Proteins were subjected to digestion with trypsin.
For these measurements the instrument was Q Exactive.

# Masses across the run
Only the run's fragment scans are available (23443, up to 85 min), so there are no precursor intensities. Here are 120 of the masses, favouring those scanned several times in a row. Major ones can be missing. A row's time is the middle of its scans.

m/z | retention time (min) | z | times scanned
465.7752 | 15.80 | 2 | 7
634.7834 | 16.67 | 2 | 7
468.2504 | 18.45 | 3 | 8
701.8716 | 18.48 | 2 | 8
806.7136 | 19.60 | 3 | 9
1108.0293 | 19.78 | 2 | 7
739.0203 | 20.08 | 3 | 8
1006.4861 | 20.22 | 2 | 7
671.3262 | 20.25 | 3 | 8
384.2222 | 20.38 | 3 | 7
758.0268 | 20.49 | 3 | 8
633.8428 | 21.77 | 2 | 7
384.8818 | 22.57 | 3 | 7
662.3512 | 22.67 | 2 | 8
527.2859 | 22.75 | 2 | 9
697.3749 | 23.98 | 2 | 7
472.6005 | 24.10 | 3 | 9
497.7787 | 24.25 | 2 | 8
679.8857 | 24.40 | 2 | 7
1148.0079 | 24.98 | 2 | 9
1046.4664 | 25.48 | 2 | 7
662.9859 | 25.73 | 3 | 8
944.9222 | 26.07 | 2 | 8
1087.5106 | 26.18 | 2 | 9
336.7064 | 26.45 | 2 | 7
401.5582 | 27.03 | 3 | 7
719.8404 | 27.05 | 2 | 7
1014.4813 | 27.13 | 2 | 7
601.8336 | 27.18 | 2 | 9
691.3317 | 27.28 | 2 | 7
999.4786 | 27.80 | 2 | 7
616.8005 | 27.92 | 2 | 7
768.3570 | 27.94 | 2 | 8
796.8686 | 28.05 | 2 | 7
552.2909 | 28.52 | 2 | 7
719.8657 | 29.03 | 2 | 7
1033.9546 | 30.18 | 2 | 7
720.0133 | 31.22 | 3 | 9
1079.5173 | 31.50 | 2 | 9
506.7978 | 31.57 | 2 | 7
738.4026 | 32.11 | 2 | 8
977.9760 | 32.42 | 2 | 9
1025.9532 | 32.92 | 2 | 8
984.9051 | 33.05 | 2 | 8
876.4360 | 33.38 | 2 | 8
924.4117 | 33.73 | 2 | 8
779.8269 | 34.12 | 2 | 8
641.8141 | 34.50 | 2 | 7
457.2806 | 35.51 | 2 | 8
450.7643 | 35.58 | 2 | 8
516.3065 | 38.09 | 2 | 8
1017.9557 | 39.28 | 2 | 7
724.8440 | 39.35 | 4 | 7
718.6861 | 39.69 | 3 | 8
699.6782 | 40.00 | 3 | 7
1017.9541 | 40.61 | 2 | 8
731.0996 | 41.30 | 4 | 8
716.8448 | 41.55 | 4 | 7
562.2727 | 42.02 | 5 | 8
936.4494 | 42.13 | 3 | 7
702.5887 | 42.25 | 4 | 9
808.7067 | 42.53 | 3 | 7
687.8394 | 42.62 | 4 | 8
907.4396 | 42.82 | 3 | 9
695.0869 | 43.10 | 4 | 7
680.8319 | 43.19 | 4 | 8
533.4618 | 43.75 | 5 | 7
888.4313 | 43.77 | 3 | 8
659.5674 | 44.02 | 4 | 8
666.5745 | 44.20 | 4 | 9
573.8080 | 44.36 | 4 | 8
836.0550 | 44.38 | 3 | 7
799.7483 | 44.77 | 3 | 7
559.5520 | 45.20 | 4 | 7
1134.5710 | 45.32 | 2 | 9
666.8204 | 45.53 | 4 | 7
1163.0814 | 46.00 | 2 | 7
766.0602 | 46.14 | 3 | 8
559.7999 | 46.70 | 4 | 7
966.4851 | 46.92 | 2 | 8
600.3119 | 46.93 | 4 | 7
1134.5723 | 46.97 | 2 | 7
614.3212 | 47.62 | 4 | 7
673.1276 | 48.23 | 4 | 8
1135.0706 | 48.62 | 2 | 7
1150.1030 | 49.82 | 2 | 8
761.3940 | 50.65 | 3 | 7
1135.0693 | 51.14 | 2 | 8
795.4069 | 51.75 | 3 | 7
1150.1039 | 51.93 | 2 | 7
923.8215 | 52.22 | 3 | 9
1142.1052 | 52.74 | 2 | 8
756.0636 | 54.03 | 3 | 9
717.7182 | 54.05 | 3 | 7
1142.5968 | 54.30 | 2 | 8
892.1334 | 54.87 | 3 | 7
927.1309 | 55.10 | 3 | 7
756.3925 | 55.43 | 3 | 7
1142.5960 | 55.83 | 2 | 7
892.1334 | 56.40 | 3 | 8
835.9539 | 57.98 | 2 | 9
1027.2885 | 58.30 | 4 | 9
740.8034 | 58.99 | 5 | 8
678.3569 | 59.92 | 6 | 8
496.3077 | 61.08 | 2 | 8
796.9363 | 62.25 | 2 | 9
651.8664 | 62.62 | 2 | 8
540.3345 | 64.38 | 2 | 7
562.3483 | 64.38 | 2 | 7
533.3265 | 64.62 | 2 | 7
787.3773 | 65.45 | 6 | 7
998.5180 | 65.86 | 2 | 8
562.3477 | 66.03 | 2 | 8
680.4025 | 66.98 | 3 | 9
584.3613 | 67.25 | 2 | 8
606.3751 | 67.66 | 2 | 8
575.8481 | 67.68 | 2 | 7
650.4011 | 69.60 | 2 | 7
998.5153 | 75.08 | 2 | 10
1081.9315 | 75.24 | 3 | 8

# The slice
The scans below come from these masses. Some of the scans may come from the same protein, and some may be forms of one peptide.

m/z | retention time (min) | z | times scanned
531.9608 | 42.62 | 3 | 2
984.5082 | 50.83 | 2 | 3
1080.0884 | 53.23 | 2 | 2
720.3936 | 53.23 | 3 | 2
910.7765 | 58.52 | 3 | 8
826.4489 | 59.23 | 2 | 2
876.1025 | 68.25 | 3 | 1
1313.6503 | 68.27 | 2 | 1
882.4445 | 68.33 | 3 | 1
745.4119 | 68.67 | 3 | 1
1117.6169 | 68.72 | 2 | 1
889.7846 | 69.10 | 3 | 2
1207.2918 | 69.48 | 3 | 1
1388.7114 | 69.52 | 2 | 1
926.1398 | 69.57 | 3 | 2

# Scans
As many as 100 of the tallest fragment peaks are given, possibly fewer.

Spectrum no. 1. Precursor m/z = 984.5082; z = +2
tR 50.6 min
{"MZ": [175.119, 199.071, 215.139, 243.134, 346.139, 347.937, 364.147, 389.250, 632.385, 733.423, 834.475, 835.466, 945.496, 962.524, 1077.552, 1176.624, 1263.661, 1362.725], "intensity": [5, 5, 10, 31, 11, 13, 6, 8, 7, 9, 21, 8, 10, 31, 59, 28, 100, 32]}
Labelled peaks:
1263.661: y12
1077.552: y10
1362.725: y13
962.524: y9
243.134: b2
1176.624: y11
834.475: y8
945.496: y9-NH3
215.139: a2
733.423: y7
389.250: y3
175.119: y1
What it could be:
* LEFSEVSVDQTTGSVTLR [0.99]

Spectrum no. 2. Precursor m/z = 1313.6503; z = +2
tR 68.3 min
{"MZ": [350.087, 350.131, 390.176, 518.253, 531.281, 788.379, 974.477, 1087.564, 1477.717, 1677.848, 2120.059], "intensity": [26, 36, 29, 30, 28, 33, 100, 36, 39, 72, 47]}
Labelled peaks:
974.477: y9
1677.848: y15
1477.717: y13
1087.564: y10
788.379: y7
390.176: b4
531.281: y5
What it could be:
* FGGQVLDTMSIENFISVQETEGPK [0.90]

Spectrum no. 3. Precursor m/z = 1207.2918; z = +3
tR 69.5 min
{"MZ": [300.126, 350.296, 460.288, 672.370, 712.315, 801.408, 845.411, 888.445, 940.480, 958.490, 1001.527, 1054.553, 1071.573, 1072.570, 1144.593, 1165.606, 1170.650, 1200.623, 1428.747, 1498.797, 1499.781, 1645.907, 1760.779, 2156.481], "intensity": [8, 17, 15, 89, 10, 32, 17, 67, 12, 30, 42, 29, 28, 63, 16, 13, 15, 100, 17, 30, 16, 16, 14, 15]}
Labelled peaks:
1200.623: y12
672.370: y6
888.445: y8
1072.570: y10
1001.527: y9
801.408: y7
958.490: b10
1054.553: b11-NH3
1071.573: b11
1428.747: y14
845.411: b9
1499.781: y15
1170.650: b12
460.288: y4
940.480: b10-H2O
What it could be:
* QFGPSASAVILVEGQSTQTAFAN[Deamidated]LGAALSEPDTALR at M+1 [0.80]

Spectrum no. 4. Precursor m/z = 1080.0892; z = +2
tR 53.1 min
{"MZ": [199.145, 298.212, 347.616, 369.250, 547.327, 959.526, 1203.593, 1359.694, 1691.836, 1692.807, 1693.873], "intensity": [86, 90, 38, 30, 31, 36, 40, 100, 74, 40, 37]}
Labelled peaks:
1359.694: y13
298.212: b3
199.145: b2
1691.836: y16
1203.593: y11
959.526: y9
547.327: y5
369.250: internal VVVA
What it could be:
* VVVVAGFQGVDEQGNITTLGR [0.90]

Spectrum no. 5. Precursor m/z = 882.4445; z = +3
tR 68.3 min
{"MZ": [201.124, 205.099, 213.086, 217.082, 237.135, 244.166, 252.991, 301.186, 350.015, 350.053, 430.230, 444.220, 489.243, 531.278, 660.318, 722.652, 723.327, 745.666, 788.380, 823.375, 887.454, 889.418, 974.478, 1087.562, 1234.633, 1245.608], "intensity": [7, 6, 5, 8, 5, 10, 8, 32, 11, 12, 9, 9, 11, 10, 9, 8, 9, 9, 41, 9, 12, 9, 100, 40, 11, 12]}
Labelled peaks:
974.478: y9
788.380: y7
1087.562: y10
301.186: y3
887.454: y8
1234.633: y11
489.243: b5
531.278: y5
244.166: y2
430.230: y4
660.318: y6
217.082: internal DT
201.124: internal SI
205.099: b2
What it could be:
* FGGQVLDTM[Oxidation]SIENFISVQETEGPK at M+3 [0.95]

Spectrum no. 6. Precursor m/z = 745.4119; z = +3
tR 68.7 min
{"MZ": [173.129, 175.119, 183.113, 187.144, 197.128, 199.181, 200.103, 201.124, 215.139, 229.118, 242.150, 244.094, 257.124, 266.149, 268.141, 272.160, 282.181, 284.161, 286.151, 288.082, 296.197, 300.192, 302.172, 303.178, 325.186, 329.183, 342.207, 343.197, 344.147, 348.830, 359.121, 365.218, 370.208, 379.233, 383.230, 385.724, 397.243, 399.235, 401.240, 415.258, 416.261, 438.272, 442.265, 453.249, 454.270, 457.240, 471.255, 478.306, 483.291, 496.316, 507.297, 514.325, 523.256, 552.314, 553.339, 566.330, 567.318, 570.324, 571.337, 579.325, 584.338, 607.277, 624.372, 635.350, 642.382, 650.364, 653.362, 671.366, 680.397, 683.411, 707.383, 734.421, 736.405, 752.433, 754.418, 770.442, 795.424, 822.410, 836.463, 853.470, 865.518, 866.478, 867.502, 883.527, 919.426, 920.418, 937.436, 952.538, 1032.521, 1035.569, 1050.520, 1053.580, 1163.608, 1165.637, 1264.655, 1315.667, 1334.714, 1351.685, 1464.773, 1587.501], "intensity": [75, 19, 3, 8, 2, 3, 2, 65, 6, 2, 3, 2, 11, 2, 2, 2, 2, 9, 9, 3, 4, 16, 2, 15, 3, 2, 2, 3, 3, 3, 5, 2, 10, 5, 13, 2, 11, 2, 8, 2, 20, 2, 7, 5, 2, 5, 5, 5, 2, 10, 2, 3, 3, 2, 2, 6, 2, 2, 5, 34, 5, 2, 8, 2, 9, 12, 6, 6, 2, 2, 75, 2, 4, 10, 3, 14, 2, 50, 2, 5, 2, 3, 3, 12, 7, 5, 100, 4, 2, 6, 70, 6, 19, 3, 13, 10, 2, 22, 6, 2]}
Labelled peaks:
937.436: y8
173.129: a2
707.383: y6
1050.520: y9
201.124: b2
822.410: y7
579.325: y4
1351.685: y12
416.261: y3
1163.608: y10
175.119: y1
300.192: b3
303.178: y2
770.442: b8
383.230: b4-H2O
1264.655: y11
650.364: y5
883.527: b9
257.124: internal GAQ
496.316: b5-H2O
752.433: b8-H2O
370.208: internal LGAQ
642.382: b7
286.151: y2-NH3
284.161: internal LST-H2O
187.144: internal TL-CO
624.372: b7-H2O
401.240: b4
919.426: y8-H2O
215.139: internal TL
1464.773: y13
359.121: internal DDGA
920.418: y8-NH3
952.538: b10-H2O
183.113: b2-H2O
288.082: internal DDG
343.197: internal TLGA
344.147: internal LDD
242.150: internal QL
514.325: b5
1032.521: y9-H2O
272.160: internal TLG
197.128: internal TL-H2O
865.518: b9-H2O
415.258: internal LSTL
553.339: b6-H2O
200.103: internal AQ
302.172: internal LST
244.094: internal DGA
399.235: y3-NH3
329.183: internal QLS
229.118: internal LD
282.181: b3-H2O
What it could be:
* TVVTLGAQLSTLLDDGAYIQR [0.99]

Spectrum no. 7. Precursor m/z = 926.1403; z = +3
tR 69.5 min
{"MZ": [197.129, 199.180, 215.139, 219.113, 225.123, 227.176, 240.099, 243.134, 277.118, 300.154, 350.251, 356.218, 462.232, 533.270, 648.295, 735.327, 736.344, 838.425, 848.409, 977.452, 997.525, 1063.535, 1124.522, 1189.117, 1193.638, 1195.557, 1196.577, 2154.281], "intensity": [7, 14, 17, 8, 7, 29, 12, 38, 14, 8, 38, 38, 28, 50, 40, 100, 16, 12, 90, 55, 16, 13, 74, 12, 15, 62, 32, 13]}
Labelled peaks:
735.327: y7
848.409: y8
1124.522: y10
1195.557: y11
977.452: y9
533.270: y5
648.295: y6
356.218: b3
243.134: internal LE
227.176: b2
462.232: y4
215.139: internal LT
997.525: b9
1193.638: b11-H2O
277.118: internal FE
199.180: a2
300.154: internal IEG
219.113: internal AF
197.129: internal LT-H2O
225.123: internal LE-H2O
What it could be:
* ILEIEGLNDLTLEQAFELSDASAER [0.90]

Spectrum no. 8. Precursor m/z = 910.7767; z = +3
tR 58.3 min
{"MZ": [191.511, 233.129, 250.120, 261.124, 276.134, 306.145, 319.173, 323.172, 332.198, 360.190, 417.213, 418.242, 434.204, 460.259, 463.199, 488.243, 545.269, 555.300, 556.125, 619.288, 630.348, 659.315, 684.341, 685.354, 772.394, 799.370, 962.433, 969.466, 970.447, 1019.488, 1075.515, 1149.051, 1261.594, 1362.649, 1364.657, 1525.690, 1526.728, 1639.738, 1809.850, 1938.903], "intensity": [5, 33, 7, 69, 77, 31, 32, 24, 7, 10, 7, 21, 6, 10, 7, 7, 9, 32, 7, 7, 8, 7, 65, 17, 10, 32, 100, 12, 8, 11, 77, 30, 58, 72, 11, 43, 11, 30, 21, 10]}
Labelled peaks:
962.433: y8
276.134: internal FQ
1075.515: y9
1362.649: y11
261.124: internal PY
684.341: y6
1261.594: y10
1525.690: y12
233.129: internal PY-CO
555.300: y5
319.173: y3
799.370: y7
306.145: b3
1639.738: y13
1149.051: y20^2+
1809.850: y15
418.242: y4
969.466: y17^2+
360.190: internal PYV
545.269: internal PYVGAG
417.213: internal PYVG
434.204: b4
What it could be:
* SAFQPYVGAGINYTWIYDEHVGSR [0.99]

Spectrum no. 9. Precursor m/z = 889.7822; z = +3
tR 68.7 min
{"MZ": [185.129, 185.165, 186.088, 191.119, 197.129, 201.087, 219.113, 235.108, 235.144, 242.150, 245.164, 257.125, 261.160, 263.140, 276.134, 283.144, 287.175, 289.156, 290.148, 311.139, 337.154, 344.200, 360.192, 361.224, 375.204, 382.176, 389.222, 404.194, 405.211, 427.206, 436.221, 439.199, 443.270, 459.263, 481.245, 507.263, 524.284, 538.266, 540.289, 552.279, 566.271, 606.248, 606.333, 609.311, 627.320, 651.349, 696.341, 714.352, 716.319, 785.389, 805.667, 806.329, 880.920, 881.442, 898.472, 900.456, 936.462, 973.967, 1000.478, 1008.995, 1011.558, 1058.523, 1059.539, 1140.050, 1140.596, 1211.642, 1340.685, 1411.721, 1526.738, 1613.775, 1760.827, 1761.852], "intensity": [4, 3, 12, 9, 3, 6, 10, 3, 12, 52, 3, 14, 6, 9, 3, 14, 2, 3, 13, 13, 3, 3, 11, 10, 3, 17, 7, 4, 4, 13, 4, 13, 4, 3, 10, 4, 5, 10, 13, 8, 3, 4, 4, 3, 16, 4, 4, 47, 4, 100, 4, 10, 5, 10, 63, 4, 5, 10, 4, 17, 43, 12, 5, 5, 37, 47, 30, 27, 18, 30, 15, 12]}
Labelled peaks:
785.389: y7
898.472: y8
242.150: b3
714.352: y6
1211.642: y11
1011.558: y9
1140.596: y10
1340.685: y12
1613.775: y15
1411.721: y13
1526.738: y14
1008.995: y19^2+
382.176: internal AFY
627.320: y5
1760.827: y16
257.125: internal AGQ
283.144: internal FY-CO
290.148: y2
540.289: y4
427.206: y3
311.139: internal FY
1058.523: y20^2+
186.088: internal GQ
235.144: internal YV-CO
881.442: y8-NH3
219.113: internal AF
481.245: internal AFYV
361.224: a4
191.119: internal AF-CO
263.140: internal YV
552.279: b5
389.222: b4
201.087: internal AE
1140.050: y21^2+
524.284: a5
880.920: y16^2+
1000.478: y19-NH3^2+
651.349: b6
404.194: internal AGQF
606.333: y11^2+
696.341: y6-H2O
185.129: internal IA
609.311: y5-H2O
235.108: internal FS
276.134: internal QF
What it could be:
* GIAFYVAGQFSDAEAELIASSLHDR [0.99]

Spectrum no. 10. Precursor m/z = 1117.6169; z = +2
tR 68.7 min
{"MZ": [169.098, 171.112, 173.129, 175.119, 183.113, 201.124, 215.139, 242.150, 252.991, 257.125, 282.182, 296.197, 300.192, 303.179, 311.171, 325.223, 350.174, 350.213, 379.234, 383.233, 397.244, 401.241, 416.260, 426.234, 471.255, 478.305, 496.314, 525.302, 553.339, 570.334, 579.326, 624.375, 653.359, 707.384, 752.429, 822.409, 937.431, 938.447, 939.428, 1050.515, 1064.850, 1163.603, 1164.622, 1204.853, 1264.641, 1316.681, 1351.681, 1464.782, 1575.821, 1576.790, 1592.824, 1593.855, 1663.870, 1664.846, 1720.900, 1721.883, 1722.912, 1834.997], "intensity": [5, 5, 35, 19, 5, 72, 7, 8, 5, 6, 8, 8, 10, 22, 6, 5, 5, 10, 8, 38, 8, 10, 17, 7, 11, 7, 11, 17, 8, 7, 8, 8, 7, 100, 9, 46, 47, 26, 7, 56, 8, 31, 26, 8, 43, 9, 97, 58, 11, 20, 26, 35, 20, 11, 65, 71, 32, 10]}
The same neutral mass as scan 6, in a different charge state and at about the same time. The peaks in common include that scan's y6, y7, y8, y9, y10, y11, y12 and y13.
Labelled peaks:
707.384: y6
1351.681: y12
201.124: b2
1720.900: y16
1464.782: y13
1050.515: y9
937.431: y8
822.409: y7
1264.641: y11
383.233: b4-H2O
173.129: a2
1163.603: y10
1592.824: y14
303.179: y2
1663.870: y15
175.119: y1
416.260: y3
1575.821: y14-NH3
496.314: b5-H2O
300.192: b3
401.241: b4
752.429: b8-H2O
553.339: b6-H2O
624.375: b7-H2O
242.150: internal QL
282.182: b3-H2O
579.326: y4
215.139: internal TL
257.125: internal GAQ
171.112: internal LG
183.113: b2-H2O
What it could be:
* TVVTLGAQLSTLLDDGAYIQR [0.99]

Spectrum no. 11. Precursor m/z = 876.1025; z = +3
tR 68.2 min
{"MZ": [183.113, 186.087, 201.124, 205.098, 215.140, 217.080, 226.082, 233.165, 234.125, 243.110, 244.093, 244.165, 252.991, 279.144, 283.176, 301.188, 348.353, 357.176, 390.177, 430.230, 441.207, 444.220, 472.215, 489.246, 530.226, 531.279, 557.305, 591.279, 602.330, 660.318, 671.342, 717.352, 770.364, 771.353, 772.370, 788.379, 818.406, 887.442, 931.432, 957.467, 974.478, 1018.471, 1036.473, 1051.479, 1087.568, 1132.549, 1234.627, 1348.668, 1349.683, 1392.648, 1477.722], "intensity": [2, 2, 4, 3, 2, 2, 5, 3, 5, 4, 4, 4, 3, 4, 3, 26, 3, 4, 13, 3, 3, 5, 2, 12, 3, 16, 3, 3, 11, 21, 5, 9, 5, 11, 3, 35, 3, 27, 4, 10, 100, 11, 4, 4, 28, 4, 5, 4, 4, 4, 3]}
Same neutral mass as scan 2, at another charge and at about the same time. The peaks in common include that scan's b4, y5, y7, y9, y10 and y13.
Labelled peaks:
974.478: y9
788.379: y7
1087.568: y10
887.442: y8
301.188: y3
660.318: y6
531.279: y5
390.177: b4
489.246: b5
771.353: y7-NH3
1018.471: b10-H2O
602.330: b6
957.467: y9-NH3
717.352: b7
444.220: y8^2+
1234.627: y11
234.125: a3
770.364: y7-H2O
226.082: internal EN-H2O
931.432: b9-H2O
201.124: internal SI
244.165: y2
1349.683: y12 13C
244.093: internal EN
1036.473: b10
1392.648: b13
243.110: internal GGQ
1132.549: b11-NH3
357.176: internal IEN
1348.668: y12
1477.722: y13
818.406: b8
205.098: b2
430.230: y4
283.176: y3-H2O
472.215: b5-NH3
183.113: internal SI-H2O
186.087: internal GQ
217.080: internal DT
What it could be:
* FGGQVLDTMSIENFISVQETEGPK [0.99]

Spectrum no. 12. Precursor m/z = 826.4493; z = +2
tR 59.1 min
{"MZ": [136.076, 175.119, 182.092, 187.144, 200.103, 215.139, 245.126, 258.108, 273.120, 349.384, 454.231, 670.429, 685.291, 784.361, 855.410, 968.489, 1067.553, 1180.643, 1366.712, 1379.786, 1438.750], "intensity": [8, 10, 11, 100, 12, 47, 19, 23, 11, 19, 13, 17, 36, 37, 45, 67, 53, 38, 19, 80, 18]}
Labelled peaks:
187.144: a2
968.489: y9
1067.553: y10
215.139: b2
855.410: y8
1180.643: y11
784.361: y7
685.291: y6
258.108: internal AGE
1366.712: y13
454.231: b5-H2O
What it could be:
* TIAGEIVLAVC[Carbamidomethyl]GSSFK [0.99]

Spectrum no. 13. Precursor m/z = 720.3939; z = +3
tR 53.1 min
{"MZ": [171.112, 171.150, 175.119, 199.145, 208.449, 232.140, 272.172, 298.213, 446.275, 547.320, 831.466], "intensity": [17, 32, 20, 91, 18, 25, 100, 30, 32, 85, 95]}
Same neutral mass as scan 4, at another charge and at about the same time. Recurring here: scan 4's b2, b3 and y5.
Labelled peaks:
831.466: y8
199.145: b2
547.320: y5
171.150: a2
446.275: y4
298.213: b3
232.140: y2
175.119: y1
171.112: internal VA
What it could be:
* VVVVAGFQGVDEQGNITTLGR [0.90]

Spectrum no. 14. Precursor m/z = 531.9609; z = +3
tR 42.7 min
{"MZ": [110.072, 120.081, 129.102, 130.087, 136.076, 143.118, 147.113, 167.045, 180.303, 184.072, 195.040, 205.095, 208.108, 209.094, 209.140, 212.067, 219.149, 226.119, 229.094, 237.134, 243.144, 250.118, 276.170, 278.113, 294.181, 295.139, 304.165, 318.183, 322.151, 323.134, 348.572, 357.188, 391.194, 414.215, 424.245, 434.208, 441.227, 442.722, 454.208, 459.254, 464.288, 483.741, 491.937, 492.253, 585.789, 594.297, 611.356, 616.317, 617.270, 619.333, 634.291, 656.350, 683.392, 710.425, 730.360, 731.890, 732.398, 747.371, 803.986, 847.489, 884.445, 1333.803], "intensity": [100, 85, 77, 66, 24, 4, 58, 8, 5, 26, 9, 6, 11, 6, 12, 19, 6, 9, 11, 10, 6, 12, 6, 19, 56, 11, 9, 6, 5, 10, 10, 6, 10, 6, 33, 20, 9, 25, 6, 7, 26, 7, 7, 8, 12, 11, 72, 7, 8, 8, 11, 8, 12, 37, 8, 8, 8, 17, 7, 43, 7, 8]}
Labelled peaks:
110.072: H immonium
120.081: F immonium
129.102: y1-H2O
611.356: y5
130.087: y1-NH3
147.113: y1
294.181: y2
847.489: y7
710.425: y6
424.245: y7^2+
464.288: y4
442.722: b7^2+
136.076: Y immonium
434.208: b7-NH3^2+
212.067: b2-NH3
278.113: internal NY
747.371: b6
585.789: b10-NH3^2+
683.392: y11^2+
209.140: internal HV-CO
250.118: internal NY-CO
634.291: b5
229.094: b2
594.297: b10^2+
237.134: internal HV
304.165: internal VFG
441.227: internal HVFG
732.398: y12-NH3^2+ 13C
492.253: b8^2+
619.333: y10^2+
617.270: b5-NH3
730.360: b6-NH3
731.890: y12-NH3^2+
884.445: b7
483.741: b8-NH3^2+
414.215: internal YIH
243.144: internal NK
357.188: b3
318.183: internal FGL
454.208: b4-NH3
205.095: internal FG
276.170: y2-H2O
What it could be:
* NNKNYIHVFGLFK [0.99]

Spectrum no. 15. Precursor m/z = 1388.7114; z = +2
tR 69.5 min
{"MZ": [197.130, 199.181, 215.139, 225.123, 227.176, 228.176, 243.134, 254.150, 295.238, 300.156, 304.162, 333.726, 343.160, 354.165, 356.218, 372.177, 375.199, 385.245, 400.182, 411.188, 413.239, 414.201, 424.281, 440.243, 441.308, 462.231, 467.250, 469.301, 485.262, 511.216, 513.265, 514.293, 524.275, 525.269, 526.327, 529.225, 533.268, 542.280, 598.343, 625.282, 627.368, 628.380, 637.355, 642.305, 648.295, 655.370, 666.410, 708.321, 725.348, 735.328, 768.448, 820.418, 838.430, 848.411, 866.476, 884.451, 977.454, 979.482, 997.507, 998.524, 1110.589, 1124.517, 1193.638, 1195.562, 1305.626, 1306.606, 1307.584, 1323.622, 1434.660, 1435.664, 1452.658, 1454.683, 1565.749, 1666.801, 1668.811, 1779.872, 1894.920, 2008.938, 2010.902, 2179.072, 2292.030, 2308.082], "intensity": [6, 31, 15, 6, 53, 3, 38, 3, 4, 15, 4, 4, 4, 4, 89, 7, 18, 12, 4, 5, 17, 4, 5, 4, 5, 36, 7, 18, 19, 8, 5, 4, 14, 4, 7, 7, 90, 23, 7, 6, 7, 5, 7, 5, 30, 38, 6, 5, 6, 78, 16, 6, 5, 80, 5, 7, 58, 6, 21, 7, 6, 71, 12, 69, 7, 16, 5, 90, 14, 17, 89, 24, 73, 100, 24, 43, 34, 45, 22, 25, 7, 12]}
Same neutral mass as scan 7, at another charge and at about the same time. Shared peaks include that scan's y4, y5, y6, y7, y8, y9, y10 and y11.
Labelled peaks:
1666.801: y15
533.268: y5
1323.622: y12
1452.658: y13
356.218: b3
848.411: y8
735.328: y7
1565.749: y14
1124.517: y10
1195.562: y11
977.454: y9
227.176: b2
2008.938: y18
1779.872: y16
243.134: internal LE
655.370: b6
462.231: y4
1894.920: y17
199.181: a2
648.295: y6
2179.072: y20
997.507: b9
485.262: internal LEIE
375.199: y3
469.301: b4
413.239: internal IEGL
1435.664: y13-H2O 13C
768.448: b7
1306.606: y12-NH3
215.139: internal LT
300.156: internal IEG
1434.660: y13-H2O
1193.638: b11-H2O
2308.082: y21
1305.626: y12-H2O
637.355: b6-H2O
372.177: internal EIE
598.343: b5
627.368: a6
1110.589: b10
225.123: internal LE-H2O
197.130: internal LT-H2O
441.308: a4
414.201: internal EGLN
400.182: internal GLND
354.165: internal EIE-H2O
304.162: y2
343.160: internal LND
What it could be:
* ILEIEGLNDLTLEQAFELSDASAER [0.99]

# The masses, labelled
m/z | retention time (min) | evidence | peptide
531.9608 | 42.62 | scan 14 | NNKNYIHVFGLFK
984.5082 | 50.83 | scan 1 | LEFSEVSVDQTTGSVTLR
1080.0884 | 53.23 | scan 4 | VVVVAGFQGVDEQGNITTLGR
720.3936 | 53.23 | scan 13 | VVVVAGFQGVDEQGNITTLGR
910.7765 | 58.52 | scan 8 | SAFQPYVGAGINYTWIYDEHVGSR
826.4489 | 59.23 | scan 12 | TIAGEIVLAVC[Carbamidomethyl]GSSFK
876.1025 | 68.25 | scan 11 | FGGQVLDTMSIENFISVQETEGPK
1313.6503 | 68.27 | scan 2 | FGGQVLDTMSIENFISVQETEGPK
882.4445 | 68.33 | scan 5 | FGGQVLDTM[Oxidation]SIENFISVQETEGPK at M+3
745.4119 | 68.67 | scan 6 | TVVTLGAQLSTLLDDGAYIQR
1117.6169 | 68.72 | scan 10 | TVVTLGAQLSTLLDDGAYIQR
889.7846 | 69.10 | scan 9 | GIAFYVAGQFSDAEAELIASSLHDR
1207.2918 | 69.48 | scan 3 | QFGPSASAVILVEGQSTQTAFAN[Deamidated]LGAALSEPDTALR at M+1 (uncertain)
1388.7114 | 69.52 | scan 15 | ILEIEGLNDLTLEQAFELSDASAER
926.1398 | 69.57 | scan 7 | ILEIEGLNDLTLEQAFELSDASAER